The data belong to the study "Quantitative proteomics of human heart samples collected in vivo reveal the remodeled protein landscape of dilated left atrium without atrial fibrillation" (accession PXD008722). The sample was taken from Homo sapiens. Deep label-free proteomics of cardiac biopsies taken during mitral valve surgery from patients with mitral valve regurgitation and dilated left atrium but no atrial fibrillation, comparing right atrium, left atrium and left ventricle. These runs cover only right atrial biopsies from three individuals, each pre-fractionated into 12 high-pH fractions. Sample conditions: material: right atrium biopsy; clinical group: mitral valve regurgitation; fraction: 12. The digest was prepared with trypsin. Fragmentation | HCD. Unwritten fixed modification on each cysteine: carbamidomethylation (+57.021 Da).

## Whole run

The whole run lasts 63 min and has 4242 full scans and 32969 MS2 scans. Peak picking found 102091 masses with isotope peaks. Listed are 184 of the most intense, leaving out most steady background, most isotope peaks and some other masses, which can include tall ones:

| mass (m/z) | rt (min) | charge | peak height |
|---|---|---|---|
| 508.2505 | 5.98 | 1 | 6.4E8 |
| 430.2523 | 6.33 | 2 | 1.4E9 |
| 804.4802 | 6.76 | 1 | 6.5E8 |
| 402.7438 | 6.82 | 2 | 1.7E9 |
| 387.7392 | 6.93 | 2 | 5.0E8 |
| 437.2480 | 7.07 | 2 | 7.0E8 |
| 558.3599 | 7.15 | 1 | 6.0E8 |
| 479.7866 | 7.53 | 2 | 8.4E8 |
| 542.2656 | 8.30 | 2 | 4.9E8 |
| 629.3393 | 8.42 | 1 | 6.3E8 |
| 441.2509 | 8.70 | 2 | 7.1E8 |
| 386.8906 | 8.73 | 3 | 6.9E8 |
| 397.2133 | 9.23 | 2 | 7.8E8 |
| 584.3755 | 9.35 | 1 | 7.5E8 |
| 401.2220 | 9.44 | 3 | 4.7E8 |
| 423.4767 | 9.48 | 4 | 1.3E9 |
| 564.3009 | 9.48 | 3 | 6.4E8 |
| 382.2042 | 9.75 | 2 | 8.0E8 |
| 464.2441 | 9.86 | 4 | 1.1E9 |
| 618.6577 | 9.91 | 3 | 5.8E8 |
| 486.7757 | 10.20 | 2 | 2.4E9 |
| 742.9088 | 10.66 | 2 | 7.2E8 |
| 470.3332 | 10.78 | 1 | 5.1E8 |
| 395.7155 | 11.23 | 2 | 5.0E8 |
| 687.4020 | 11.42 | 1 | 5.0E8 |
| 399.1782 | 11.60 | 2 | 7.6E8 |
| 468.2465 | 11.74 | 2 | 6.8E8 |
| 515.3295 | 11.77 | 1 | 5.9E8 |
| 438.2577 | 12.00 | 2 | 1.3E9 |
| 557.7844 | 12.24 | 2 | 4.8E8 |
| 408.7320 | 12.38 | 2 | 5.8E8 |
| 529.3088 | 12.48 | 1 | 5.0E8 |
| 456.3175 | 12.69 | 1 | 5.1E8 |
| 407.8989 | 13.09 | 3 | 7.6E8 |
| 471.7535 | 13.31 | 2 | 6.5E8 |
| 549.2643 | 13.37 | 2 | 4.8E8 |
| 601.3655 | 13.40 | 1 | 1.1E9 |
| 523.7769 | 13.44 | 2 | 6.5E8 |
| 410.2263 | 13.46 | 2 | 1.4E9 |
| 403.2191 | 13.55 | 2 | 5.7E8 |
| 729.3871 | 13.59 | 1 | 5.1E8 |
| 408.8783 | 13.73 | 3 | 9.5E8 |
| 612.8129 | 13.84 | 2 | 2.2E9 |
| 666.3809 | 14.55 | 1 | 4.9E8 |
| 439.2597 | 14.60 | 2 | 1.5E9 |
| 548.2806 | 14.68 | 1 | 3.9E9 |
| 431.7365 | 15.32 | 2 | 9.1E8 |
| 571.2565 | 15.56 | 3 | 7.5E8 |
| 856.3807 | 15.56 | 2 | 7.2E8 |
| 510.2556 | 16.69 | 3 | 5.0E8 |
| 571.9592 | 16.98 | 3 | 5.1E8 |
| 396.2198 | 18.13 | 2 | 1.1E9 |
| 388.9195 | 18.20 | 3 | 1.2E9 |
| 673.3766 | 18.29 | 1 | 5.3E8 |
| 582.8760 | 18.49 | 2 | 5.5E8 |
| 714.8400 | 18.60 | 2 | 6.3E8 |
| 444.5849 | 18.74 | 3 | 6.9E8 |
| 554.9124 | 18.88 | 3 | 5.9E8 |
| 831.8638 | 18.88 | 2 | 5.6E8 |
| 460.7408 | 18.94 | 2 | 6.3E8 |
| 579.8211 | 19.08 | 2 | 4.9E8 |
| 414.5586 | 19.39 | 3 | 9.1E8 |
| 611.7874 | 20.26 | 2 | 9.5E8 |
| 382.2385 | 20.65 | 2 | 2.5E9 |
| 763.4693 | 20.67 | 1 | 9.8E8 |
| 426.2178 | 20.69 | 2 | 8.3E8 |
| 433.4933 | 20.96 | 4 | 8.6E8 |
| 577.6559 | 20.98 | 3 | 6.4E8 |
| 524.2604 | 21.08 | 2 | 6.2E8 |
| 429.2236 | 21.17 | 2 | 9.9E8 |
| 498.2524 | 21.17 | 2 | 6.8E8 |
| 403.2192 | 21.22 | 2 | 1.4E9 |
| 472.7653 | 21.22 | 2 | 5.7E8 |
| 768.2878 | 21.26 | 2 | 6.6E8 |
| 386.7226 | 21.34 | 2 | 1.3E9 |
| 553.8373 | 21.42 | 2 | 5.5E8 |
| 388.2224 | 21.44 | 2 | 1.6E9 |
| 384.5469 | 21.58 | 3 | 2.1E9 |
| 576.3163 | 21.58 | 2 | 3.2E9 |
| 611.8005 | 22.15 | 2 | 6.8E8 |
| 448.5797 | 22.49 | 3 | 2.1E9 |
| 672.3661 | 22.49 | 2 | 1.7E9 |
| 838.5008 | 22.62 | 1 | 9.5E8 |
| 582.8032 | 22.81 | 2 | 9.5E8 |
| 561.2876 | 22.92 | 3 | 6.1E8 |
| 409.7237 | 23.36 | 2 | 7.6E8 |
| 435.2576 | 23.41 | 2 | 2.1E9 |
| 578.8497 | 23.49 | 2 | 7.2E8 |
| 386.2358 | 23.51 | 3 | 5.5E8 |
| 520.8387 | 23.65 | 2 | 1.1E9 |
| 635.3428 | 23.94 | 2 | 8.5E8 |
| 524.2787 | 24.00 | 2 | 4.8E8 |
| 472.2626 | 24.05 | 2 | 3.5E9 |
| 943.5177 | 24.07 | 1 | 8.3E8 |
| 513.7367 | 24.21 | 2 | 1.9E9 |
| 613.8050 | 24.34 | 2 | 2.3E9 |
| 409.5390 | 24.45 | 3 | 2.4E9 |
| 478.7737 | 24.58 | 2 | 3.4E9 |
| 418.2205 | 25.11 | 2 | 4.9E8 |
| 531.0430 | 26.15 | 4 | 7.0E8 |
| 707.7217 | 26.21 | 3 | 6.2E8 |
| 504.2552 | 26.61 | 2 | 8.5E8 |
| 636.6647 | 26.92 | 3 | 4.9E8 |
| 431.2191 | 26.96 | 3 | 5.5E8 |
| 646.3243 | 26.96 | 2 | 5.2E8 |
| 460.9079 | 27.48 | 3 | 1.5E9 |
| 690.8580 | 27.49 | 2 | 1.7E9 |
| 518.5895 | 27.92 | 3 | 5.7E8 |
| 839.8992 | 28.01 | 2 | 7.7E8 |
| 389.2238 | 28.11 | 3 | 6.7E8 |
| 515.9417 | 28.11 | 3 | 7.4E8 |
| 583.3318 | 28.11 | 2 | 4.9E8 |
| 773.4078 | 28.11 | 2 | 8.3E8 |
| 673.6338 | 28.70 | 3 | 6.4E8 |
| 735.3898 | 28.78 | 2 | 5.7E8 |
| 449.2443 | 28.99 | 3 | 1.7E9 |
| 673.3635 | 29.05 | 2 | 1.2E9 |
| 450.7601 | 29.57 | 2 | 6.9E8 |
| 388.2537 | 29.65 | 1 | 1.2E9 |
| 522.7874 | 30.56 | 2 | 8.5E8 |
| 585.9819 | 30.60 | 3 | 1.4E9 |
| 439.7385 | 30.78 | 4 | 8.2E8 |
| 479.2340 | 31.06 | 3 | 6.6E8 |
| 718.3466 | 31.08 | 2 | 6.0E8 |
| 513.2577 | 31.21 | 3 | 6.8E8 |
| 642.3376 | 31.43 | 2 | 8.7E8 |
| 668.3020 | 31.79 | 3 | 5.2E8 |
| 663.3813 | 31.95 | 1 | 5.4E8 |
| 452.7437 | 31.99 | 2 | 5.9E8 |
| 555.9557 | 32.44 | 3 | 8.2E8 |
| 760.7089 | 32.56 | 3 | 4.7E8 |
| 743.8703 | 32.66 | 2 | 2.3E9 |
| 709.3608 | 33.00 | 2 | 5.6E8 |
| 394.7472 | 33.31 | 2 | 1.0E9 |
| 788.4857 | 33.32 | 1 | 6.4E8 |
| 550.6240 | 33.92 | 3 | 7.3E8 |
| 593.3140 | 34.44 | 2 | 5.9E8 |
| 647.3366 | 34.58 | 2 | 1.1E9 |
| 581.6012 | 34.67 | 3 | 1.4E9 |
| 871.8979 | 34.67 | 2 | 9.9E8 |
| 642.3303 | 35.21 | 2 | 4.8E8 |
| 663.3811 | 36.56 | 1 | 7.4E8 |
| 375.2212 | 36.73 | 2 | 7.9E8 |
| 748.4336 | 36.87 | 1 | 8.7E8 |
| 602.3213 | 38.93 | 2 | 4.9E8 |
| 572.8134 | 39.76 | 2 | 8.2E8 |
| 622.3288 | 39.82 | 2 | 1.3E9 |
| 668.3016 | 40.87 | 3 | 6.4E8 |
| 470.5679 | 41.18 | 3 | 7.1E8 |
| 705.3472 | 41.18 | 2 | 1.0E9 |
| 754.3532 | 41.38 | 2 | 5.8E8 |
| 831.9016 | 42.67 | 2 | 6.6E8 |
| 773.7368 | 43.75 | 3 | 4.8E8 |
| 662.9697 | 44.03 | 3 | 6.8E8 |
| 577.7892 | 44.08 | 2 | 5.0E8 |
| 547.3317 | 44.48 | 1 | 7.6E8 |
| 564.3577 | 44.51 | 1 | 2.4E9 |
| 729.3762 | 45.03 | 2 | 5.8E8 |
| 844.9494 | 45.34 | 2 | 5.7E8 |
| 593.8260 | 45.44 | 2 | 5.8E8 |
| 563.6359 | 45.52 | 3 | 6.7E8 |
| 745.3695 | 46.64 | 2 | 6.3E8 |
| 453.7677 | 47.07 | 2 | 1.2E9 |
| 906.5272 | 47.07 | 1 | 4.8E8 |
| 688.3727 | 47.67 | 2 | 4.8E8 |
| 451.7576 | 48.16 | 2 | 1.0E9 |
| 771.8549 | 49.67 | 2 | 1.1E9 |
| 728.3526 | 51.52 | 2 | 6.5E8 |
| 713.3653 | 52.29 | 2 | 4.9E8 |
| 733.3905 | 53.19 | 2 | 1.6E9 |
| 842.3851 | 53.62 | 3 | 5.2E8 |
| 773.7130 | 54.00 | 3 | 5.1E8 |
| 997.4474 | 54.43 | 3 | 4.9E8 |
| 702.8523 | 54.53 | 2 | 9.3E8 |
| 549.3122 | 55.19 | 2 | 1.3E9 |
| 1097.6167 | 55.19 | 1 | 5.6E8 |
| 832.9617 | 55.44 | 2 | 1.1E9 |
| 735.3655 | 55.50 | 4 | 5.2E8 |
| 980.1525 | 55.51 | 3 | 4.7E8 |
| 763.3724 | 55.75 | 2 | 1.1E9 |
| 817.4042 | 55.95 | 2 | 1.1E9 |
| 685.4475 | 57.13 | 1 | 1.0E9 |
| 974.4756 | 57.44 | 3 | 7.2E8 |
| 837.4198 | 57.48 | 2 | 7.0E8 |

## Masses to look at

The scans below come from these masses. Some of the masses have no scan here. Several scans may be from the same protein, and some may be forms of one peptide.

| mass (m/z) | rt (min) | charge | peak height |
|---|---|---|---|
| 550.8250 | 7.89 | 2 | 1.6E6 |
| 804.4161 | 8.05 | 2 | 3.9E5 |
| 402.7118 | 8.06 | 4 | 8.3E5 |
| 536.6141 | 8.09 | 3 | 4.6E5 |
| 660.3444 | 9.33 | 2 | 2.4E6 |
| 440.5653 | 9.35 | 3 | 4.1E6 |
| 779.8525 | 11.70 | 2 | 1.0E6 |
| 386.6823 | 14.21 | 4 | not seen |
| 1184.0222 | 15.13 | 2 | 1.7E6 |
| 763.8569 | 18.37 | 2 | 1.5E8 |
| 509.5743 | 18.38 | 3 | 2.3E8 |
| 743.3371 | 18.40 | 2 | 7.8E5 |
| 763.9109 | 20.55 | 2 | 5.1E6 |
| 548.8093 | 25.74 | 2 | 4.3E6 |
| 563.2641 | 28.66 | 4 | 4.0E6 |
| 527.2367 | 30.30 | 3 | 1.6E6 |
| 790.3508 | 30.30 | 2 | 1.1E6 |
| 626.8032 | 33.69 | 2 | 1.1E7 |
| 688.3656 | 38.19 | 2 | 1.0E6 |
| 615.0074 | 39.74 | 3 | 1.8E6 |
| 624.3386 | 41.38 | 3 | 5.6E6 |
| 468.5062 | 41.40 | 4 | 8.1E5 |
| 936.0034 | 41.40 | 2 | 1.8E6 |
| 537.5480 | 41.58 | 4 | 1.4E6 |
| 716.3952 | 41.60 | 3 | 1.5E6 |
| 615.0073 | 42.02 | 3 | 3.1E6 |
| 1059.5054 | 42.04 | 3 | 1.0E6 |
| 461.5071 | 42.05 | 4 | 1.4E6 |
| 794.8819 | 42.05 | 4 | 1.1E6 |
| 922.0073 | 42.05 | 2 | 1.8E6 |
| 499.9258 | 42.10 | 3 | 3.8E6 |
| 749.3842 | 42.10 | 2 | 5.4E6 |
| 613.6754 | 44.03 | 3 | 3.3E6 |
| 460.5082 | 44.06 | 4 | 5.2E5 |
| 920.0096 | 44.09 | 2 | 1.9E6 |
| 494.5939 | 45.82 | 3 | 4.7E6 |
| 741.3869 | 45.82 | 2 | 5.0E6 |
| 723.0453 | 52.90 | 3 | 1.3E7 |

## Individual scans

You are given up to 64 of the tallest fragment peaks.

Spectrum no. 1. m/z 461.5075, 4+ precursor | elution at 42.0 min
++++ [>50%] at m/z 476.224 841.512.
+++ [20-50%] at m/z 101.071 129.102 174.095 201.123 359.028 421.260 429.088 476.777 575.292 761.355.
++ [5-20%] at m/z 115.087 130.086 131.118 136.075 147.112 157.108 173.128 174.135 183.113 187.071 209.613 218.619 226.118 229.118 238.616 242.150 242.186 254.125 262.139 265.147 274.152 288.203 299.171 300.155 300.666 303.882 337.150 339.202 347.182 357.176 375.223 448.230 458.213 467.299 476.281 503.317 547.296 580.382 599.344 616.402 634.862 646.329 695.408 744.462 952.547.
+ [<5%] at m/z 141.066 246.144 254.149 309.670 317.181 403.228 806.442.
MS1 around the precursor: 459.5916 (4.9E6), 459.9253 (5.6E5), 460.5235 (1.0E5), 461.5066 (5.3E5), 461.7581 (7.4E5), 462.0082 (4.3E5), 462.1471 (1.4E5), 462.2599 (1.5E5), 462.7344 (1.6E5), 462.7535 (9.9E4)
Plausible peptides:
1) RW[Trp->Kynurenin]EVADLQPQLKIDK [probable]
Source protein: Cytochrome b-c1 complex subunit 2, mitochondrial (UQCRC2, P22695)
Fragment annotation: y7 (841.51) | b3 (476.22) | b4 (575.29) | internal-EV-CO (201.12) | y7²⁺ (421.26) | b6 (761.36) | b2²⁺ (174.10) | y1-H2O (129.10) | immonium Q (101.07) | y8-NH3²⁺ (476.78) | b2 (347.18) | internal-QP (226.12) | a3 (448.23) | y1 (147.11) | internal-LQ (242.15) | internal-EV (229.12) | y2 (262.14) | y8-H2O²⁺ (476.28) | a4 (547.30) | internal-LQP (339.20) | y5 (616.40) | internal-PQLK (467.30) | y1-NH3 (130.09) | internal-PQLKID (695.41) | internal-AD (187.07) | b3-H2O (458.21) | y4 (503.32) | internal-EVA (300.16) | y8-NH3 (952.55) | internal-PQLKI (580.38) | b3²⁺ (238.62) | y3 (375.22) | y6 (744.46) | internal-DLQ (357.18) | b5 (646.33) | y11²⁺ (634.86) | internal-LK (242.19) | y10²⁺ (599.34)

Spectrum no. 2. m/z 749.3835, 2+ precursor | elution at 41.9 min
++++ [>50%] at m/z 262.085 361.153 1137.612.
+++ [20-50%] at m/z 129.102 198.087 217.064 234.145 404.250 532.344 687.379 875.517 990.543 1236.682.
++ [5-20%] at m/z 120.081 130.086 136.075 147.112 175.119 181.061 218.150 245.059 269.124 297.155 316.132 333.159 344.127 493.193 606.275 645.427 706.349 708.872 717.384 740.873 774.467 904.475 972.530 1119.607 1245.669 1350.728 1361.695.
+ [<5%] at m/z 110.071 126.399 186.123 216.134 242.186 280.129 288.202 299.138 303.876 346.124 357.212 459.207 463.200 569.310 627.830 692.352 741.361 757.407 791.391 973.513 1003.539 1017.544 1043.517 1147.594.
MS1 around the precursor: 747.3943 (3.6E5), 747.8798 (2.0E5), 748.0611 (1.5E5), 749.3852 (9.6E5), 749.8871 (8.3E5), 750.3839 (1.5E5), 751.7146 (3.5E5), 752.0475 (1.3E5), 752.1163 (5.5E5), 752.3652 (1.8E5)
Plausible peptides:
1) M[Oxidation]NVFDTELKGLSK [confident]
Source protein: Sarcoplasmic/endoplasmic reticulum calcium ATPase 2 (ATP2A2, P16615)
Fragment annotation: b2 (262.09) | y10 (1137.61) | b3 (361.15) | y9 (990.54) | y1-H2O (129.10) | y8 (875.52) | y4 (404.25) | y11 (1236.68) | y2 (234.15) | y5 (532.34) | b2-CH4SO (198.09) | b3-CH4SO (297.16) | parent-CH4SO²⁺ (717.38) | y1 (147.11) | y6 (645.43) | a3 (333.16) | b2-NH3 (245.06) | y10-H2O (1119.61) | immonium F (120.08) | parent-NH3²⁺ (740.87) | y1-NH3 (130.09) | y9-H2O (972.53) | b3-NH3 (344.13) | internal-FDTE (493.19) | y7 (774.47) | y12 (1350.73) | y10²⁺ (569.31) | internal-DTEL (459.21) | internal-KG (186.12) | y9-NH3 (973.51) | y2-H2O (216.13) | internal-LK (242.19) | internal-DTE (346.12)

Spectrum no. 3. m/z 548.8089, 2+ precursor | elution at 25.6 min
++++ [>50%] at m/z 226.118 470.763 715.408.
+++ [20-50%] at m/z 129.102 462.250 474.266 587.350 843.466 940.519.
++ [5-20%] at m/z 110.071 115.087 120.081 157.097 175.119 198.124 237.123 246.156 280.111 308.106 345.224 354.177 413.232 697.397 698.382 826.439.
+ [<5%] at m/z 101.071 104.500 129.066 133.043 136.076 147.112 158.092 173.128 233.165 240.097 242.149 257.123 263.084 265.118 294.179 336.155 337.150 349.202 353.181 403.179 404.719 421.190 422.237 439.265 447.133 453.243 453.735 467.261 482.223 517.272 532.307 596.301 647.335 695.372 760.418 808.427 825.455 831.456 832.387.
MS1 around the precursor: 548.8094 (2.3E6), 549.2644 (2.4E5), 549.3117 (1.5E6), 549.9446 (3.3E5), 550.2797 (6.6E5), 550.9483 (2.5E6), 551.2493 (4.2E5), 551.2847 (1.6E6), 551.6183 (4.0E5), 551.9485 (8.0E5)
Plausible peptides:
1) GVPQQIEVAR [confident]
Source protein: Far upstream element-binding protein 3 (FUBP3, Q96I24)
Fragment annotation: y6 (715.41) | y8²⁺ (470.76) | internal-PQ (226.12) | y8 (940.52) | y7 (843.47) | y5 (587.35) | a2 (129.10) | y8-NH3²⁺ (462.25) | y4 (474.27) | y7-NH3 (826.44) | y7-H2O²⁺ (413.23) | internal-PQQ (354.18) | internal-PQ-CO (198.12) | y3 (345.22) | y1 (175.12) | y6-H2O (697.40) | y6-NH3 (698.38) | y2 (246.16) | b2 (157.10) | immonium Q (101.07) | internal-PQQI (467.26) | y7²⁺ (422.24) | y7-H2O (825.46) | y6-H2O²⁺ (349.20) | internal-PQQIE (596.30) | internal-VPQQ (453.24) | internal-QI (242.15) | internal-PQQIEV (695.37) | y1-NH3 (158.09) | internal-QQ (257.12) | y5²⁺ (294.18)

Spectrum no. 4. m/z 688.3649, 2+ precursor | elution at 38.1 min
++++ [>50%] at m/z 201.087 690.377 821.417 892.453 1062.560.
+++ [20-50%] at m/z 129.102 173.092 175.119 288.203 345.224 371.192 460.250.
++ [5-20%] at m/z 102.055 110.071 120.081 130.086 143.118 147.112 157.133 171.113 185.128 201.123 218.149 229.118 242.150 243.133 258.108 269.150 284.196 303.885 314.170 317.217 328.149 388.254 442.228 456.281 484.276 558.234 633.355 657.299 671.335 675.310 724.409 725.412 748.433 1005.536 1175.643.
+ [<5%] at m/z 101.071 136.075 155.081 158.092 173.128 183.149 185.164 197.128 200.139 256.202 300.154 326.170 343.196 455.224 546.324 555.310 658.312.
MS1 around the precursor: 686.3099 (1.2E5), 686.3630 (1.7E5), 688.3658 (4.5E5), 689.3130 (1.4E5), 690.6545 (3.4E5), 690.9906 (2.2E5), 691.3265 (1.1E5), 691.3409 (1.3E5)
Plausible peptides:
1) AEIGIAMGSGTAVAK [confident]
Source protein: Sarcoplasmic/endoplasmic reticulum calcium ATPase 2 (ATP2A2, P16615) (or a close relative)
Fragment annotation: y10 (892.45) | b2 (201.09) | y9 (821.42) | y8 (690.38) | y12 (1062.56) | b4 (371.19) | y1-H2O (129.10) | a2 (173.09) | y1 (147.11) | internal-IG (171.11) | y2 (218.15) | b3 (314.17) | a5 (456.28) | y1-NH3 (130.09) | internal-GIA (242.15) | y2-NH3 (201.12) | internal-IGI (284.20) | y11 (1005.54) | internal-IA-CO (157.13) | y7 (633.36) | y3 (317.22) | immonium E (102.06) | internal-IA (185.13) | internal-IG-CO (143.12) | y13 (1175.64) | y4 (388.25) | internal-EI (243.13) | b5 (484.28) | internal-EIG (300.15) | a4 (343.20) | y6 (546.32) | b6 (555.31) | y2-H2O (200.14)

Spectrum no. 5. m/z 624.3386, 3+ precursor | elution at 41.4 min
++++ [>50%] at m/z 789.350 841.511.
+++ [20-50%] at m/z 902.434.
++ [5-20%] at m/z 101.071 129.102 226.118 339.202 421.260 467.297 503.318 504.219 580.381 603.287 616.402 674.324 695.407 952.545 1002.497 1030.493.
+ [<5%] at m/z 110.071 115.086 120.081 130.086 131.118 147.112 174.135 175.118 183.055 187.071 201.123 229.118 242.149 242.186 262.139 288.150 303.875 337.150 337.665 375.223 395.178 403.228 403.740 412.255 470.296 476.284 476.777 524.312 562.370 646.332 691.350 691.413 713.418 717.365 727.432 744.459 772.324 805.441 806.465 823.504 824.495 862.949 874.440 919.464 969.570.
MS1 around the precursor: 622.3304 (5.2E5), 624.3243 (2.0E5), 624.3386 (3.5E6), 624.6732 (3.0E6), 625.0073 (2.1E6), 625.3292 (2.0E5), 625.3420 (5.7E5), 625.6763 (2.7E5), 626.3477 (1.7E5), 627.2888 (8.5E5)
Compared with scan 1, this peptide measures about 27.99 Da heavier. Recurring here: that scan's y1, y2, y3, y4, y5, y6, y7 and y7²⁺. Moved by the same mass: that scan's b3 to 504.22, b4 to 603.29, b5 to 674.32, b6 to 789.35.
Plausible peptides:
1) RW[Dioxidation]EVADLQPQLKIDK [probable]
Source protein: Cytochrome b-c1 complex subunit 2, mitochondrial (UQCRC2, P22695)
Fragment annotation: b6 (789.35) | y7 (841.51) | b7 (902.43) | b8 (1030.49) | y7²⁺ (421.26) | b4 (603.29) | immonium Q (101.07) | b5 (674.32) | internal-QP (226.12) | y1-H2O (129.10) | y5 (616.40) | internal-PQLKI (580.38) | internal-PQLKID (695.41) | y8-NH3 (952.55) | internal-LQP (339.20) | internal-PQLK (467.30) | b3 (504.22) | y4 (503.32) | a8 (1002.50) | y2 (262.14) | y1 (147.11) | internal-AD (187.07) | b6²⁺ (395.18) | internal-EV-CO (201.12) | internal-LQ (242.15) | y3 (375.22) | y6 (744.46) | y8-NH3²⁺ (476.78) | internal-LK (242.19) | y7-H2O (823.50) | y1-NH3 (130.09) | y8-H2O²⁺ (476.28) | y7-H2O²⁺ (412.26) | b5²⁺ (337.67) | internal-EV (229.12) | y6-NH3 (727.43) | b6-NH3 (772.32) | a5 (646.33) | a7 (874.44) | b14²⁺ (862.95) | b13²⁺ (805.44) | internal-LKID (470.30) | y8 (969.57)

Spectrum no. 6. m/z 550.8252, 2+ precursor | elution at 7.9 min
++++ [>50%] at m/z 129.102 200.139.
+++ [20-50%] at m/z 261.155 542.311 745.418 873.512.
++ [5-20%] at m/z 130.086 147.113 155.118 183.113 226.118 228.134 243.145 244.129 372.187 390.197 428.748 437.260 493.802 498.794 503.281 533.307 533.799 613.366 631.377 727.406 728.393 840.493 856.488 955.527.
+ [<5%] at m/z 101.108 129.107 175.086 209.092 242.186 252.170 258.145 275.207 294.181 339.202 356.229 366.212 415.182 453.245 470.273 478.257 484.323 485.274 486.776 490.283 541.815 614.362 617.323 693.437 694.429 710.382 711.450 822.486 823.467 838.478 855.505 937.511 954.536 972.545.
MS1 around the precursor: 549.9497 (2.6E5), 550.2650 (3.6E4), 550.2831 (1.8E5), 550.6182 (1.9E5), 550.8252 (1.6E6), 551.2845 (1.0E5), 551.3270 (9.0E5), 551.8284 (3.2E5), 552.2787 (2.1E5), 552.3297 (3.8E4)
Plausible peptides:
1) NLKNKLENK [probable]
2) NLKNKIENK [unlikely]
Source protein: PRA1 family protein 3 (ARL6IP5, O75915) (or a close relative)
Fragment annotation for the first candidate: y1-H2O (129.10) | a2 (200.14) | y7 (873.51) | y6 (745.42) | parent-NH3²⁺ (542.31) | y2 (261.16) | y1 (147.11) | y7²⁺ (437.26) | y8²⁺ (493.80) | y1-NH3 (130.09) | y7-NH3 (856.49) | b2 (228.13) | y6-NH3 (728.39) | y4 (503.28) | y5-H2O (613.37) | y5 (631.38) | b7 (840.49) | y2-H2O (243.15) | y3-H2O (372.19) | y3 (390.20) | y6-H2O (727.41) | y7-NH3²⁺ (428.75) | y2-NH3 (244.13) | b4 (470.27) | b3 (356.23) | parent-H2O²⁺ (541.82) | b7-NH3 (823.47) | y4-H2O (485.27) | b6-H2O (693.44) | y7-H2O (855.51) | b6 (711.45) | b3-NH3 (339.20) | b8 (954.54) | b4-NH3 (453.25) | internal-LK (242.19) | b6-NH3 (694.43) | internal-LKNK (484.32) | immonium K (101.11) | b8-NH3 (937.51) | b7-H2O (822.49)

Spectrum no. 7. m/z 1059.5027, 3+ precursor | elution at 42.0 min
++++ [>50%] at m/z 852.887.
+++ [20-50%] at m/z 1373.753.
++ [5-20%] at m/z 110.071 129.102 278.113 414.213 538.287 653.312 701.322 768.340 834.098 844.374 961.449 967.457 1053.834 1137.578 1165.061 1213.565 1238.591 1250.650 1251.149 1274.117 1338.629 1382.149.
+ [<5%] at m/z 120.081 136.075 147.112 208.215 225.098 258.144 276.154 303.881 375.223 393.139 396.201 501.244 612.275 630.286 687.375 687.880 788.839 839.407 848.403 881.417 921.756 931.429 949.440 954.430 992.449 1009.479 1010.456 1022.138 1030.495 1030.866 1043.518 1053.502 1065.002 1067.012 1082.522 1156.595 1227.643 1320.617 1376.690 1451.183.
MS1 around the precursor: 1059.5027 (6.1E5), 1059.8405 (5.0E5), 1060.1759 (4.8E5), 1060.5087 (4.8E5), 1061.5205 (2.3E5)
Plausible peptides:
1) LYHSEAFTVNFGDTEEAKKQIN[Deamidated]DYVEK [confident]
Source protein: Alpha-1-antitrypsin (SERPINA1, P01009)
Fragment annotation: y25³⁺ (967.46) | b3 (414.21) | immonium H (110.07) | y24²⁺ (1382.15) | y5 (653.31) | y6 (768.34) | y4 (538.29) | y22²⁺ (1274.12) | y21²⁺ (1238.59) | y9 (1137.58) | parent-NH3³⁺ (1053.83) | y1-H2O (129.10) | y23²⁺ (1338.63) | b6 (701.32) | y20²⁺ (1165.06) | y2 (276.15) | b5 (630.29) | b4 (501.24) | y18²⁺ (1065.00) | immonium Y (136.08) | y1 (147.11) | b5-H2O (612.28) | b3-H2O (396.20) | parent-H2O³⁺ (1053.50) | y8-NH3 (992.45) | b25²⁺ (1451.18) | y8 (1009.48) | b8 (949.44) | y7 (881.42) | y3 (375.22) | y2-H2O (258.14) | immonium F (120.08) | b9-H2O (1030.50) | b8-H2O (931.43)

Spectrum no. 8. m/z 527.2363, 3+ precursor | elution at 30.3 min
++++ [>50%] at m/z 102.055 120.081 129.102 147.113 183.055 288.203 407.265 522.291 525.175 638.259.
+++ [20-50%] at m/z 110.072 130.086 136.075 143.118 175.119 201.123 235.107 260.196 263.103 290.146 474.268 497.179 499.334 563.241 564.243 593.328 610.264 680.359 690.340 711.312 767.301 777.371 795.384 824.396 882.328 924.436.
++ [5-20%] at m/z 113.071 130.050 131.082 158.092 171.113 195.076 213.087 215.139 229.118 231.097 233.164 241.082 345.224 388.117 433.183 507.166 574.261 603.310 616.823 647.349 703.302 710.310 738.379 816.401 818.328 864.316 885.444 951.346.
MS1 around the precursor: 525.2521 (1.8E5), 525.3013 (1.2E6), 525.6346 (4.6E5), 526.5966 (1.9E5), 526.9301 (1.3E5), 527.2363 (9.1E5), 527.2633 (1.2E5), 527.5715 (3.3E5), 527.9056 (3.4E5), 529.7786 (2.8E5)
Plausible peptides:
1) EEM[Oxidation]HLEDSAN[Deamidated]FIK [confident]
Source protein: Sarcoplasmic/endoplasmic reticulum calcium ATPase 2 (ATP2A2, P16615)
Fragment annotation: y4 (522.29) | immonium F (120.08) | y1 (147.11) | y1-H2O (129.10) | b5-H2O (638.26) | a1 (102.06) | b4-H2O (525.18) | y3 (407.27) | y5 (593.33) | y2 (260.20) | y1-NH3 (130.09) | b6-H2O (767.30) | y7 (795.38) | immonium H (110.07) | y6 (680.36) | internal-N[Deamidated]F-CO (235.11) | b7-H2O (882.33) | y8 (924.44) | internal-N[Deamidated]F (263.10) | y7-H2O (777.37) | b2-H2O (241.08) | a2 (231.10) | b3-H2O (388.12)

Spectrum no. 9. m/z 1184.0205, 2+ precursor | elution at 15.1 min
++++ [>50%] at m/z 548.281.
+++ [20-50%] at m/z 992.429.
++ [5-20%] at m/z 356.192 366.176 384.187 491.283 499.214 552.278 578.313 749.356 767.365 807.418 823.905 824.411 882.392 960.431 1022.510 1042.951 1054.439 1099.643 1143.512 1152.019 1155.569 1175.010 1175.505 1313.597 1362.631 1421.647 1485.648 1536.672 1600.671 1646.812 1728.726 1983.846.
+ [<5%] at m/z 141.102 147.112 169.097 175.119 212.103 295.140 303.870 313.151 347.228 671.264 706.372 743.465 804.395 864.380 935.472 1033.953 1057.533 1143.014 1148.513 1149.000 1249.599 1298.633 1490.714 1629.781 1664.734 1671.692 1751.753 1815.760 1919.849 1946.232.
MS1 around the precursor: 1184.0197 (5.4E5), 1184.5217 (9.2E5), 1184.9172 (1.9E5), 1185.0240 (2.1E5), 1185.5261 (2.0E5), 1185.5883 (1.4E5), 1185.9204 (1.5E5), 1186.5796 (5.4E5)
Plausible peptides: unknown

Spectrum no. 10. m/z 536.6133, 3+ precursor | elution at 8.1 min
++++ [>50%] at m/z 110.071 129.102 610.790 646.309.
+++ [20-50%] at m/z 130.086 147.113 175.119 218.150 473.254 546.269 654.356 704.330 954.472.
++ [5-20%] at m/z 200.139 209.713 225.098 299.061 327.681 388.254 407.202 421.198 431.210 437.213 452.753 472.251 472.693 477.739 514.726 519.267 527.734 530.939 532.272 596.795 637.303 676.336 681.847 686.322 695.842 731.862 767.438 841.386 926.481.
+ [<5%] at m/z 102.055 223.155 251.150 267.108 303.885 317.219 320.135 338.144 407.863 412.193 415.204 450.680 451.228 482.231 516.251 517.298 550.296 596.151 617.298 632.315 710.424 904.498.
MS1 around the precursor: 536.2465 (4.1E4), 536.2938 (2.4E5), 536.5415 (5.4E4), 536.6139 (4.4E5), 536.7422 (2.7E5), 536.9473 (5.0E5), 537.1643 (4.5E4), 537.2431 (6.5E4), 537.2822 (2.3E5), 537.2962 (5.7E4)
Plausible peptides:
1) RGSNTTSHLHQ[Deamidated]AVAK [confident]
Source protein: Cytochrome b-c1 complex subunit 2, mitochondrial (UQCRC2, P22695)
Fragment annotation: y1-H2O (129.10) | b12²⁺ (646.31) | immonium H (110.07) | b11²⁺ (610.79) | y1 (147.11) | b7 (704.33) | y2 (218.15) | y1-NH3 (130.09) | b9 (954.47) | y6 (654.36) | b10²⁺ (546.27) | b8²⁺ (421.20) | b13²⁺ (695.84) | b8 (841.39) | y7 (767.44) | y2-H2O (200.14) | internal-HQ[Deamidated]AV (437.21) | a7 (676.34) | a9 (926.48) | y4 (388.25) | y8²⁺ (452.75) | b7-H2O (686.32) | b9²⁺ (477.74) | b12-H2O²⁺ (637.30) | y6²⁺ (327.68) | internal-SH (225.10) | parent-NH3³⁺ (530.94) | y5 (517.30) | b5 (516.25) | internal-HQ[Deamidated]A (338.14) | b6 (617.30) | b4 (415.20) | internal-HQ[Deamidated] (267.11) | internal-HL (251.15) | y8 (904.50) | internal-LHQ[Deamidated]A (451.23) | b8-H2O²⁺ (412.19) | y3 (317.22) | internal-HL-CO (223.16)

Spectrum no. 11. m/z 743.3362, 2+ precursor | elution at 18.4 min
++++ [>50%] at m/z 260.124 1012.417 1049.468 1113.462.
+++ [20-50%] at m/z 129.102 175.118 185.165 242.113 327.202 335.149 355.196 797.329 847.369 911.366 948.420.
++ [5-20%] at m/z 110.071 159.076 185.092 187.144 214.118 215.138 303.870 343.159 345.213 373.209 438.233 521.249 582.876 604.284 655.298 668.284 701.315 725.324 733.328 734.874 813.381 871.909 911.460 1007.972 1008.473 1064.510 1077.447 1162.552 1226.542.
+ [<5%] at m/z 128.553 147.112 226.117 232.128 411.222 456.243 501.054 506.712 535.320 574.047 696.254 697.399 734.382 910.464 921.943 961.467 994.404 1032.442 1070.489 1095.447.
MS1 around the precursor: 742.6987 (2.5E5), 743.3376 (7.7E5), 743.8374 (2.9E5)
Plausible peptides:
1) TGTLTTNQ[Deamidated]M[Oxidation]SVCR [probable]
Source protein: Sarcoplasmic/endoplasmic reticulum calcium ATPase 2 (ATP2A2, P16615) (or a close relative)
Fragment annotation: y9 (1113.46) | y8 (1012.42) | y9-CH4SO (1049.47) | b3 (260.12) | b3-H2O (242.11) | y8-CH4SO (948.42) | y7 (911.37) | y6 (797.33) | y7-CH4SO (847.37) | b4-H2O (355.20) | y1 (175.12) | y2 (335.15) | y5 (668.28) | y4 (521.25) | b2 (159.08) | internal-TL-CO (187.14) | y5-CH4SO (604.28) | y6-CH4SO (733.33) | y10 (1226.54) | internal-TL (215.14) | y10-CH4SO (1162.55) | b4 (373.21) | y11-H2O²⁺ (655.30) | a4 (345.21) | y9-H2O (1095.45) | b5-H2O (456.24) | y8-H2O (994.40) | a3 (232.13) | y8²⁺ (506.71)

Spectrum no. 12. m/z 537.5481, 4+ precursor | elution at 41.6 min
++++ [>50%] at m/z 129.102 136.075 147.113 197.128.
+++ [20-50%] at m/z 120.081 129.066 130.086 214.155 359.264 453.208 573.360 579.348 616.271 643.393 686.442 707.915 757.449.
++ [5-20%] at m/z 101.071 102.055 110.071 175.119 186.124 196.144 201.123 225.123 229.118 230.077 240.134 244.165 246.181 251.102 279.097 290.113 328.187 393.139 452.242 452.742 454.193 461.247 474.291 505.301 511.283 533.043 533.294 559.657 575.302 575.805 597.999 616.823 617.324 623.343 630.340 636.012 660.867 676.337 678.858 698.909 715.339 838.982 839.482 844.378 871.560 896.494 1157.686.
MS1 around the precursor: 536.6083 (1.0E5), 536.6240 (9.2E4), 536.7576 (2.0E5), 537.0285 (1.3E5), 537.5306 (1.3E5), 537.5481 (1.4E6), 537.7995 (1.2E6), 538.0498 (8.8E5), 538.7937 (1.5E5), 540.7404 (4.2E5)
Plausible peptides:
1) QINDYVEKGTQGKIVDLVK [confident]
Source protein: Alpha-1-antitrypsin (SERPINA1, P01009)
Fragment annotation: y1-H2O (129.10) | immonium Y (136.08) | y1 (147.11) | y1-NH3 (130.09) | b4-H2O (453.21) | y13²⁺ (707.92) | b5-H2O (616.27) | y6 (686.44) | y5 (573.36) | y11²⁺ (579.35) | y12²⁺ (643.39) | a2 (214.16) | y3 (359.26) | y14²⁺ (757.45) | internal-ND (230.08) | parent-NH3⁴⁺ (533.29) | b6-H2O (715.34) | internal-VE-CO (201.12) | y2 (246.18) | internal-NDY (393.14) | y15²⁺ isotope (839.48) | internal-IVD (328.19) | y8 (871.56) | internal-KG (186.12) | y17³⁺ (636.01) | a1 (101.07) | y4 (474.29) | y15²⁺ (838.98) | immonium E (102.06) | b7-H2O (844.38) | y11 (1157.69) | y13-H2O²⁺ (698.91) | b2-NH3 (225.12) | internal-VE (229.12) | internal-DY (279.10) | y15³⁺ (559.66) | parent-H2O⁴⁺ (533.04) | y16²⁺ (896.49) | y16³⁺ (598.00) | b4-NH3 (454.19) | y14³⁺ (505.30) | internal-DY-CO (251.10)

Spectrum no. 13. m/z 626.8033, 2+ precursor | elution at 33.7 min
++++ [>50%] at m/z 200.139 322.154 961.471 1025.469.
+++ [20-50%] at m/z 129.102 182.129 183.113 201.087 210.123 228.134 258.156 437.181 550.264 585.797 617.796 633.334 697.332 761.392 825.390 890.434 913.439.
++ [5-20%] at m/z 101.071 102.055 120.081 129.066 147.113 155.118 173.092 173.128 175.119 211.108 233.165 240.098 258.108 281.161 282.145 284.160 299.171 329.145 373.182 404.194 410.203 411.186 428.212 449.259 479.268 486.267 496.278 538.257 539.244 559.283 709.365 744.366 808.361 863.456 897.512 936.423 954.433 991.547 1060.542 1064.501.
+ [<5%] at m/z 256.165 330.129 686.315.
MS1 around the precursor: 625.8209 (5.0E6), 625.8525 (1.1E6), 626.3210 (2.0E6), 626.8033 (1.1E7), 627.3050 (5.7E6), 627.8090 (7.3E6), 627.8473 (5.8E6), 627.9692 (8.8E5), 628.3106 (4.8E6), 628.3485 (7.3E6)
Plausible peptides:
1) QVAEQFLN[Deamidated]M[Oxidation]R [confident]
Source protein: Cytochrome b-c1 complex subunit 2, mitochondrial (UQCRC2, P22695)
Fragment annotation: y8-CH4SO (961.47) | a2 (200.14) | y8 (1025.47) | y2 (322.15) | y2-CH4SO (258.16) | y5 (697.33) | internal-AE (201.09) | parent-H2O²⁺ (617.80) | y6 (825.39) | y5-CH4SO (633.33) | y6-CH4SO (761.39) | b2-H2O (210.12) | y7-CH4SO (890.43) | b8-H2O (913.44) | b2 (228.13) | y3 (437.18) | y4 (550.26) | y7 (954.43) | b3-NH3 (282.15) | immonium E (102.06) | a1 (101.07) | internal-AEQ (329.15) | y6-NH3 (808.36) | y1 (175.12) | immonium F (120.08) | b3-H2O (281.16) | y4-CH4SO (486.27) | y3-CH4SO (373.18) | b4-NH3 (411.19) | b4-H2O (410.20) | internal-EQ-H2O (240.10) | b2-NH3 (211.11) | b3 (299.17) | internal-AE-CO (173.09) | internal-EQ (258.11) | y9-CH4SO (1060.54) | b5-H2O (538.26) | b4 (428.21) | b5-NH3 (539.24) | y7-H2O (936.42) | b6-NH3 (686.32)

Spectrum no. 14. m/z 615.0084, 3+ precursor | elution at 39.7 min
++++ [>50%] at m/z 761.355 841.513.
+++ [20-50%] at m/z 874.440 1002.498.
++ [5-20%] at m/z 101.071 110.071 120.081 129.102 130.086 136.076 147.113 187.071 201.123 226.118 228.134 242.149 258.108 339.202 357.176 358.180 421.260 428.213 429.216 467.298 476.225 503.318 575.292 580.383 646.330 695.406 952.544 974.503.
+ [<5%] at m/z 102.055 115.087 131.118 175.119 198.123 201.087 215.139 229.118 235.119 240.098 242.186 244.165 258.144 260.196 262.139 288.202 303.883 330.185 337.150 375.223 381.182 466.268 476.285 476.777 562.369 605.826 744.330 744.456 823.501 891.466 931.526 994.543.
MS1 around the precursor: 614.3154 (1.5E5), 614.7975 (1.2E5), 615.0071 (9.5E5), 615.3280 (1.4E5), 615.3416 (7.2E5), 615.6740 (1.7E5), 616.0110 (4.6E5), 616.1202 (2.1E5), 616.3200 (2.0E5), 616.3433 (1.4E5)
Same neutral mass as scan 1, at another charge, but 2 min earlier. Recurring here: that scan's b6, y1, y2, y3, y4, y6, y7 and y7²⁺.
Plausible peptides:
1) RW[Trp->Kynurenin]EVADLQPQLKIDK [probable]
Source protein: Cytochrome b-c1 complex subunit 2, mitochondrial (UQCRC2, P22695)
Fragment annotation: b6 (761.36) | y7 (841.51) | b7 (874.44) | b8 (1002.50) | y1-H2O (129.10) | immonium Q (101.07) | y7²⁺ (421.26) | b4 (575.29) | internal-QP (226.12) | b5 (646.33) | y1 (147.11) | internal-PQLKI (580.38) | internal-ADLQ (428.21) | internal-LQP (339.20) | internal-PQLKID (695.41) | y4 (503.32) | internal-DLQ (357.18) | y8-NH3 (952.54) | internal-PQLK (467.30) | a8 (974.50) | y1-NH3 (130.09) | b3 (476.23) | internal-LQ (242.15) | internal-AD (187.07) | internal-EV-CO (201.12) | y2 (262.14) | y8-NH3²⁺ (476.78) | y3 (375.22) | y6 (744.46) | b6²⁺ (381.18) | internal-LK (242.19) | b6-NH3 (744.33) | y8-H2O²⁺ (476.29) | internal-EV (229.12) | y7-H2O (823.50) | immonium E (102.06) | internal-QP-CO (198.12)

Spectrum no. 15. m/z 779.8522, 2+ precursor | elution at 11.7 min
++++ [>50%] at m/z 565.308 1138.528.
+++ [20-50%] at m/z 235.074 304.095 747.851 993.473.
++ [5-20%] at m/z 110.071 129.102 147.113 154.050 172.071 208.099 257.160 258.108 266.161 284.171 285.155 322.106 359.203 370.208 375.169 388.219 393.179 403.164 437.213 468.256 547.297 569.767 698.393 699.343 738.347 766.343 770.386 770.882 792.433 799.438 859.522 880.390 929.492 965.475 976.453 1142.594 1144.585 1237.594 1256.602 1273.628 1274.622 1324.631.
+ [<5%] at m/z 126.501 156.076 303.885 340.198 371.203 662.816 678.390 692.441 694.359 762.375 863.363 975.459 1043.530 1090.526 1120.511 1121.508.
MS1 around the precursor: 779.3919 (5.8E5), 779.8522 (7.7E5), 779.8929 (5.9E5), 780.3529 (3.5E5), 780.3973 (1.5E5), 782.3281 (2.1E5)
Plausible peptides: no reliable match

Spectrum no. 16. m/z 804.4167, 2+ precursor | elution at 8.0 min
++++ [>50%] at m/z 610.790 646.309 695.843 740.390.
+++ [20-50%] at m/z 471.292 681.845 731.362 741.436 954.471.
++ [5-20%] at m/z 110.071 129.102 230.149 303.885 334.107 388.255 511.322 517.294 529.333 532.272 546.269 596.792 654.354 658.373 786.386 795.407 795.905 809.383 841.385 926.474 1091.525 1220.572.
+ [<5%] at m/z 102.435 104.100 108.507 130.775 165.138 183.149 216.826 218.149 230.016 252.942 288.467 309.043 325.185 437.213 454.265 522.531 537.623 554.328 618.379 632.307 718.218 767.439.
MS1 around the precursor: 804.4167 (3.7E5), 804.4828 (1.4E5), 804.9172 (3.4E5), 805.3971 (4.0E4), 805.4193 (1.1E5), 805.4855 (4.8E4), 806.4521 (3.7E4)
Same neutral mass as scan 10, in a different charge state and at about the same time. The peaks in common include scan 10's b11²⁺, b12²⁺, b13²⁺, y2, y4, y5, y6 and y7.
Plausible peptides:
1) RGSNTTSHLHQ[Deamidated]AVAK [confident]
Source protein: Cytochrome b-c1 complex subunit 2, mitochondrial (UQCRC2, P22695)
Fragment annotation: b12²⁺ (646.31) | b13²⁺ (695.84) | b11²⁺ (610.79) | b9 (954.47) | b14²⁺ (731.36) | parent-NH3²⁺ (795.91) | b11 (1220.57) | b8 (841.39) | a9 (926.47) | b10 (1091.53) | y6 (654.35) | b10²⁺ (546.27) | y4 (388.26) | y5 (517.29) | y1-H2O (129.10) | immonium H (110.07) | parent-H2O²⁺ (795.41) | internal-HQ[Deamidated]AV (437.21) | y2 (218.15) | y7 (767.44)

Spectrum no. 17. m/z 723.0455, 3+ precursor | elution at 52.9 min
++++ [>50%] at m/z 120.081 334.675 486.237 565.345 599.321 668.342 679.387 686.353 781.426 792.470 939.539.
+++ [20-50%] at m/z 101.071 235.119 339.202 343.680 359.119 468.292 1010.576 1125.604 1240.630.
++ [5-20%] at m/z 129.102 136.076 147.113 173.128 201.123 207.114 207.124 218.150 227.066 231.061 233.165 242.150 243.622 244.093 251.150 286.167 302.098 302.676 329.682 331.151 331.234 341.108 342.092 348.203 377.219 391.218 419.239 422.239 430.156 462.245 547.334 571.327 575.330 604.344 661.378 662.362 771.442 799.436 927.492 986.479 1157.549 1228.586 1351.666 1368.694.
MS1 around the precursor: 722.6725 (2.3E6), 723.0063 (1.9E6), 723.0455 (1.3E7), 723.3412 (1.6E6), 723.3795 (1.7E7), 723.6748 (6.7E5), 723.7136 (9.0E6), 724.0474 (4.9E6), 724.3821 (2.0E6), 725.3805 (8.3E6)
Plausible peptides: no confident match

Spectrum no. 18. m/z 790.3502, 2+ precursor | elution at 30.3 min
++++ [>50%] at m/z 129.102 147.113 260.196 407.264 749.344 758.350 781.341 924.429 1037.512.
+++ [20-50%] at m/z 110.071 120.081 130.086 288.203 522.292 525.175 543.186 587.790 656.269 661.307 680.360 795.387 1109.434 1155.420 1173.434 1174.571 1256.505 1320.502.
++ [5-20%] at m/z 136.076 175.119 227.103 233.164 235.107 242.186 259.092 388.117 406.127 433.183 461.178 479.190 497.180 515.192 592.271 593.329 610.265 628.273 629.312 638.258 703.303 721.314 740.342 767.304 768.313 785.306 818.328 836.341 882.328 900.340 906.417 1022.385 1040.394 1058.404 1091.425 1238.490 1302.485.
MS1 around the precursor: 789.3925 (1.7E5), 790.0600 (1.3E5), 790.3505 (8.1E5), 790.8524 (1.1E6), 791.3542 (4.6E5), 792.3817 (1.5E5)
Same neutral mass as scan 8, at another charge and at about the same time. Shared peaks include scan 8's y1, y2, y3, y4, y5, y6, y7 and y8.
Plausible peptides:
1) EEM[Oxidation]HLEDSAN[Deamidated]FIK [confident]
Source protein: Sarcoplasmic/endoplasmic reticulum calcium ATPase 2 (ATP2A2, P16615)
Fragment annotation: y1 (147.11) | y3 (407.26) | y8 (924.43) | y9 (1037.51) | y1-H2O (129.10) | y2 (260.20) | parent-H2O²⁺ (781.34) | parent-CH4SO²⁺ (758.35) | immonium H (110.07) | immonium F (120.08) | b10 (1173.43) | y1-NH3 (130.09) | y4 (522.29) | y10 (1174.57) | y6 (680.36) | y10²⁺ (587.79) | b5 (656.27) | y7 (795.39) | b11 (1320.50) | y11²⁺ (661.31) | b10-H2O (1155.42) | b10-CH4SO (1109.43) | b4-H2O (525.18) | b11-CH4SO (1256.51) | b4 (543.19) | y11-CH4SO²⁺ (629.31) | b9-H2O (1040.39) | b11-H2O (1302.49) | a4 (515.19) | b7 (900.34) | b7-H2O (882.33) | b6 (785.31) | a5 (628.27) | b9 (1058.40) | b4-CH4SO (479.19) | b2 (259.09) | b5-CH4SO (592.27) | b3-H2O (388.12) | b7-CH4SO (836.34) | b3 (406.13) | b6-H2O (767.30) | y2-H2O (242.19) | b5-H2O (638.26) | y8-H2O (906.42) | b6-CH4SO (721.31) | y5 (593.33)

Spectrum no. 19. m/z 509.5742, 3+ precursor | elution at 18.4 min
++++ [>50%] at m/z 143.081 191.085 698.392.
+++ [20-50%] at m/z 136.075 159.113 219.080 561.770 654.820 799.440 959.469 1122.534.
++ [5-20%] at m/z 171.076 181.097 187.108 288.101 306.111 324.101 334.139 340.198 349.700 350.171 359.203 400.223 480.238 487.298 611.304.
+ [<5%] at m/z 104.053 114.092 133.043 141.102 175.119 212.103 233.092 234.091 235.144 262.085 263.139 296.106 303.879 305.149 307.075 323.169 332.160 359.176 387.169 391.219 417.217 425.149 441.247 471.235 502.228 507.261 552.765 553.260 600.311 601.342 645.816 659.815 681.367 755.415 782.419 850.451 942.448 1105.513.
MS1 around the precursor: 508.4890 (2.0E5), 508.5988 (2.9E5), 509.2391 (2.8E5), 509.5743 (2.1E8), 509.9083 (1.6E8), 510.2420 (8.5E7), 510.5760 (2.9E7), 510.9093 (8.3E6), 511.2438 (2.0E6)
Plausible peptides:
1) SMSVYCTPNKPSR [confident]
Source protein: Sarcoplasmic/endoplasmic reticulum calcium ATPase 2 (ATP2A2, P16615)
Fragment annotation: y6 (698.39) | a2 (191.09) | y9²⁺ (561.77) | y7 (799.44) | immonium Y (136.08) | internal-SV-CO (159.11) | y8 (959.47) | y9 (1122.53) | y11²⁺ (654.82) | b2 (219.08) | y3 (359.20) | internal-SV (187.11) | b3-H2O (288.10) | internal-YC (324.10) | y8²⁺ (480.24) | y7²⁺ (400.22) | y6²⁺ (349.70) | y10²⁺ (611.30) | internal-SVY (350.17) | internal-PNK (340.20) | y4 (487.30) | b3 (306.11) | immonium M (104.05) | y7-H2O²⁺ (391.22) | y5 (601.34) | internal-VY-CO (235.14) | y1 (175.12) | immonium C(cam) (133.04) | y6-NH3 (681.37) | internal-YC-CO (296.11) | internal-CT-CO (234.09) | internal-YCT (425.15) | internal-PN (212.10) | y11-H2O²⁺ (645.82) | y8-NH3 (942.45) | y9-NH3 (1105.51) | y7-NH3 (782.42) | internal-CT (262.09) | y9-NH3²⁺ (553.26) | internal-SVY-H2O (332.16) | y9-H2O²⁺ (552.77) | b4-H2O (387.17) | internal-TPNK (441.25) | internal-VY (263.14) | y8-H2O²⁺ (471.24)

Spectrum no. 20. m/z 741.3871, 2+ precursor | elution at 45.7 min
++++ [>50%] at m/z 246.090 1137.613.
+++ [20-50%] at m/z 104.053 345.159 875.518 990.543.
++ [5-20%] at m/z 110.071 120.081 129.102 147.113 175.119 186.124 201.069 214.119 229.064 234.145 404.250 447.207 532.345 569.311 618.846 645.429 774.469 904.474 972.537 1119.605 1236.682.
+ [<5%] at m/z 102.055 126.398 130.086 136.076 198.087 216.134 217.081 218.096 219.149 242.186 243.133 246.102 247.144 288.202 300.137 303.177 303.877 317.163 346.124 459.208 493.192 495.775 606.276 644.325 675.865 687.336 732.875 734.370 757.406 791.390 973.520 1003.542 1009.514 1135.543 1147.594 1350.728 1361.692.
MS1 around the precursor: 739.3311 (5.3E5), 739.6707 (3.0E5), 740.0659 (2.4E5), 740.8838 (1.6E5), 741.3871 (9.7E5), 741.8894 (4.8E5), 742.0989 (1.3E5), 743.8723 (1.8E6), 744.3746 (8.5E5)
Against scan 2, this peptide measures about 15.99 Da lighter. The peaks in common include scan 2's y6, y7, y8, y9, y10, y10²⁺, y11 and y12. Moved by the same mass: that scan's b2 to 246.09, b3 to 345.16.
Plausible peptides:
1) MNVFDTELKGLSK [confident]
Source protein: Sarcoplasmic/endoplasmic reticulum calcium ATPase 2 (ATP2A2, P16615)
Fragment annotation: b2 (246.09) | y10 (1137.61) | y9 (990.54) | b3 (345.16) | immonium M (104.05) | y8 (875.52) | y11 (1236.68) | y1-H2O (129.10) | y4 (404.25) | y5 (532.35) | y6 (645.43) | internal-KG (186.12) | y2 (234.15) | immonium F (120.08) | b2-NH3 (229.06) | y1 (147.11) | y10²⁺ (569.31) | y11²⁺ (618.85) | y10-H2O (1119.61) | y7 (774.47) | y9-H2O (972.54) | internal-NV (214.12) | y1-NH3 (130.09) | y12²⁺ (675.87) | y12 (1350.73) | a2 (218.10) | internal-VF-CO (219.15) | immonium E (102.06) | y9-NH3 (973.52) | internal-FDTE (493.19) | internal-LK (242.19) | internal-DTEL (459.21) | b10 (1135.54) | a3 (317.16) | y2-H2O (216.13) | y9²⁺ (495.78) | internal-DTE (346.12) | parent-NH3²⁺ (732.88) | internal-EL (243.13) | internal-DT (217.08) | internal-VF (247.14)

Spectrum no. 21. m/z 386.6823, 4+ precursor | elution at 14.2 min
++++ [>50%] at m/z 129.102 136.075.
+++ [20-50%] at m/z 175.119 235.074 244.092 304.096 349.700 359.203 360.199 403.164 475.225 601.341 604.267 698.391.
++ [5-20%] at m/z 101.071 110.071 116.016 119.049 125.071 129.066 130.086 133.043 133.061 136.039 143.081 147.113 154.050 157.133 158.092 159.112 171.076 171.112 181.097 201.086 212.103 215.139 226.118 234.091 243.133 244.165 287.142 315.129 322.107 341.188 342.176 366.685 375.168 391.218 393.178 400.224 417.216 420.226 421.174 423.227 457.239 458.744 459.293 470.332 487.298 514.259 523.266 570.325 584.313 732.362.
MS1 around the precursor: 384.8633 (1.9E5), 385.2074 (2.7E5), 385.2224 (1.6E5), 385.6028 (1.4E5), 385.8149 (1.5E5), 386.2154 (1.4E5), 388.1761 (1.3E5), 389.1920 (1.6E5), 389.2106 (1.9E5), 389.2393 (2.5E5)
Plausible peptides:
1) SM[Oxidation]SVYCTPNKPSR via the M+1 peak [confident]
Source protein: Sarcoplasmic/endoplasmic reticulum calcium ATPase 2 (ATP2A2, P16615)
Fragment annotation: immonium Y (136.08) | y3 (359.20) | y6²⁺ (349.70) | y6 (698.39) | y1 (175.12) | b3-H2O (304.10) | b4-H2O (403.16) | b2 (235.07) | y5 (601.34) | immonium C(cam) (133.04) | y4 (487.30) | y7²⁺ (400.22) | b3 (322.11) | internal-PN (212.10) | b4 (421.17) | b2-CH4SO (171.08) | y7-H2O²⁺ (391.22) | a4 (393.18) | y5-NH3 (584.31) | y3-NH3 (342.18) | y1-NH3 (158.09)

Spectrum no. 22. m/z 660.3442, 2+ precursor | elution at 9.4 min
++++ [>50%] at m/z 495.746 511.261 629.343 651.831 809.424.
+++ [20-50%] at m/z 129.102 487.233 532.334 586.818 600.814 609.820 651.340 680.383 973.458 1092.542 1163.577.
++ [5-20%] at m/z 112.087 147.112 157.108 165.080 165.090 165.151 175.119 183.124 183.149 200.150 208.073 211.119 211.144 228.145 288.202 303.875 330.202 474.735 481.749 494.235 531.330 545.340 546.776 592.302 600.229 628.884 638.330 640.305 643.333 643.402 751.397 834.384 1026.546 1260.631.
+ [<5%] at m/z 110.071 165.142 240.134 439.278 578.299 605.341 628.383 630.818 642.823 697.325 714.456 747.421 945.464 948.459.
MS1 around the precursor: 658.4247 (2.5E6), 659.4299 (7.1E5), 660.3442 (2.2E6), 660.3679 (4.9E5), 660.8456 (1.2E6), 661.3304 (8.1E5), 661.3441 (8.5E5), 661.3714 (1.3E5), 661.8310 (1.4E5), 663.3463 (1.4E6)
Plausible peptides:
1) RAPADEGHRPLT [confident]
Source protein: Small integral membrane protein 13 (SMIM13, P0DJ93)
Fragment annotation: parent-NH3²⁺ (651.83) | b5 (511.26) | y7 (809.42) | b9²⁺ (495.75) | parent-H2O²⁺ (651.34) | y10 (1092.54) | y6 (680.38) | b11²⁺ (600.81) | y11 (1163.58) | b9-NH3²⁺ (487.23) | b9-NH3 (973.46) | b6 (640.31) | b2 (228.15) | b11-NH3²⁺ (592.30) | internal-PL (211.14) | y10²⁺ (546.78) | y3 (330.20) | b8 (834.38) | immonium R-NH3 (112.09) | b2-NH3 (211.12) | a2 (200.15) | b5-NH3 (494.24) | internal-PL-CO (183.15) | immonium H (110.07) | internal-APA (240.13) | b7 (697.33)

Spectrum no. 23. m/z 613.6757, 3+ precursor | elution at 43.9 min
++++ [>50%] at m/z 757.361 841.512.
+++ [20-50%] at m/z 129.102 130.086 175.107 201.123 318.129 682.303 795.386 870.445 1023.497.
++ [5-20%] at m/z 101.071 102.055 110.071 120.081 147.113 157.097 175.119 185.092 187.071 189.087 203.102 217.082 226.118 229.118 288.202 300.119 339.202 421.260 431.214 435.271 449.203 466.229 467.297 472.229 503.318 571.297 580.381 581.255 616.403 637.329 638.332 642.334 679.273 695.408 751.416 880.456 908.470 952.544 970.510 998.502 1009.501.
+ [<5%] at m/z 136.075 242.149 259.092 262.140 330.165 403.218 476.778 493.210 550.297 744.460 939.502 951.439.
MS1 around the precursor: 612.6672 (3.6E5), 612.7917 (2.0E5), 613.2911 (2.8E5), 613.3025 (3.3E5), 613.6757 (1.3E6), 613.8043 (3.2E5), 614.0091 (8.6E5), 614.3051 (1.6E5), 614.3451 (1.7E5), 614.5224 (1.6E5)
Compared with scan 1, this peptide measures about 4.00 Da lighter. Recurring here: that scan's y1, y2, y4, y5, y6, y7 and y7²⁺. Shifted by that mass: scan 1's b3 to 472.23, b4 to 571.30, b5 to 642.33, b6 to 757.36.
Plausible peptides:
1) RWEVADLQPQLKIDK [confident]
Source protein: Cytochrome b-c1 complex subunit 2, mitochondrial (UQCRC2, P22695)
Fragment annotation: b6 (757.36) | y7 (841.51) | b7 (870.45) | y1-H2O (129.10) | y1-NH3 (130.09) | immonium Q (101.07) | b8 (998.50) | y7²⁺ (421.26) | b4 (571.30) | y1 (147.11) | b5 (642.33) | internal-PQLKID (695.41) | y5 (616.40) | internal-PQLKI (580.38) | internal-LQP (339.20) | y4 (503.32) | b3 (472.23) | y8-NH3 (952.54) | internal-PQLK (467.30) | a8 (970.51) | immonium E (102.06) | y2 (262.14) | y8-NH3²⁺ (476.78) | y6 (744.46)

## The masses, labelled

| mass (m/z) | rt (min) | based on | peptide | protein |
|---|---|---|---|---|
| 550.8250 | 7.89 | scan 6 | NLKNKLENK | ARL6IP5 (or a close relative) |
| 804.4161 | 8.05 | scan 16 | RGSNTTSHLHQ[Deamidated]AVAK | UQCRC2 |
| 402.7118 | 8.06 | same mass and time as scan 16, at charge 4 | RGSNTTSHLHQ[Deamidated]AVAK | UQCRC2 |
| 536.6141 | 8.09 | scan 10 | RGSNTTSHLHQ[Deamidated]AVAK | UQCRC2 |
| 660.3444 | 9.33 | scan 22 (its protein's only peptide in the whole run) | RAPADEGHRPLT | SMIM13 (rests on one peptide) |
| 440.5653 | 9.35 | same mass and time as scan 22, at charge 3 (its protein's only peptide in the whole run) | RAPADEGHRPLT | SMIM13 (rests on one peptide) |
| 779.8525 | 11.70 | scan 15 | unlabelled | - |
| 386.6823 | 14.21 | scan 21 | SM[Oxidation]SVYCTPNKPSR via the M+1 peak | ATP2A2 |
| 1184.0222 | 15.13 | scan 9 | unlabelled | - |
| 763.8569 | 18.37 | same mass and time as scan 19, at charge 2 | SMSVYCTPNKPSR | ATP2A2 |
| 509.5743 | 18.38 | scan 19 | SMSVYCTPNKPSR | ATP2A2 |
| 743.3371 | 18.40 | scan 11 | TGTLTTNQ[Deamidated]M[Oxidation]SVCR | ATP2A2 (or a close relative) |
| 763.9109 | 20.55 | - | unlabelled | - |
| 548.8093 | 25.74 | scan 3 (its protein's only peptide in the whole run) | GVPQQIEVAR | FUBP3 (rests on one peptide) |
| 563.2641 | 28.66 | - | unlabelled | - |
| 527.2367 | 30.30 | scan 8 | EEM[Oxidation]HLEDSAN[Deamidated]FIK | ATP2A2 |
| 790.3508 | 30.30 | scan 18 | EEM[Oxidation]HLEDSAN[Deamidated]FIK | ATP2A2 |
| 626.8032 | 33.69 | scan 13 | QVAEQFLN[Deamidated]M[Oxidation]R | UQCRC2 |
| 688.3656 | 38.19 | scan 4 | AEIGIAMGSGTAVAK | ATP2A2 (or a close relative) |
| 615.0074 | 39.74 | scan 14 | RW[Trp->Kynurenin]EVADLQPQLKIDK | UQCRC2 |
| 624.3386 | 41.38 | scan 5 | RW[Dioxidation]EVADLQPQLKIDK | UQCRC2 |
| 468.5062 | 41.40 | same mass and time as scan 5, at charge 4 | RW[Dioxidation]EVADLQPQLKIDK | UQCRC2 |
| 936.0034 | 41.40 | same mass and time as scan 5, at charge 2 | RW[Dioxidation]EVADLQPQLKIDK | UQCRC2 |
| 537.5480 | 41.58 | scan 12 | QINDYVEKGTQGKIVDLVK | SERPINA1 |
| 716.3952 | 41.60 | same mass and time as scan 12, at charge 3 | QINDYVEKGTQGKIVDLVK | SERPINA1 |
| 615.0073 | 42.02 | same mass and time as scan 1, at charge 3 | RW[Trp->Kynurenin]EVADLQPQLKIDK | UQCRC2 |
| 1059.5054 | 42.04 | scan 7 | LYHSEAFTVNFGDTEEAKKQIN[Deamidated]DYVEK | SERPINA1 |
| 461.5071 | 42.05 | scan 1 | RW[Trp->Kynurenin]EVADLQPQLKIDK | UQCRC2 |
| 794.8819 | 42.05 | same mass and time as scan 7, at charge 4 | LYHSEAFTVNFGDTEEAKKQIN[Deamidated]DYVEK | SERPINA1 |
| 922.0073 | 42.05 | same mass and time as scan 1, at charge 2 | RW[Trp->Kynurenin]EVADLQPQLKIDK | UQCRC2 |
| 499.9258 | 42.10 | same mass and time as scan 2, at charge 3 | M[Oxidation]NVFDTELKGLSK | ATP2A2 |
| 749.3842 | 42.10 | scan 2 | M[Oxidation]NVFDTELKGLSK | ATP2A2 |
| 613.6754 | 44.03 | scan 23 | RWEVADLQPQLKIDK | UQCRC2 |
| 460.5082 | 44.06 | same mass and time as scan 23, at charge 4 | RWEVADLQPQLKIDK | UQCRC2 |
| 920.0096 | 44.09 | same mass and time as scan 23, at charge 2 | RWEVADLQPQLKIDK | UQCRC2 |
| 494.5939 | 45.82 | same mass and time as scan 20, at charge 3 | MNVFDTELKGLSK | ATP2A2 |
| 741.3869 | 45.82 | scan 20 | MNVFDTELKGLSK | ATP2A2 |
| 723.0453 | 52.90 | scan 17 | unlabelled | - |

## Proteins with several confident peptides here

- Scans 1, 5, 10, 13, 14, 16 and 23: 3 peptides of Cytochrome b-c1 complex subunit 2, mitochondrial (UQCRC2, P22695). These scans cover residues 148-162, 232-241 and 301-315 of its 453 residues.
- Scans 2, 4, 8, 11, 18, 19, 20 and 21: 5 peptides of Sarcoplasmic/endoplasmic reticulum calcium ATPase 2 (ATP2A2, P16615). These scans cover residues 353-365, 452-464, 493-505, 573-585 and 713-727 of its 1042 residues. 2 of the peptides could also come from a close relative.
- Scans 7 and 12: 2 peptides of Alpha-1-antitrypsin (SERPINA1, P01009). These scans cover residues 161-198 of its 418 residues.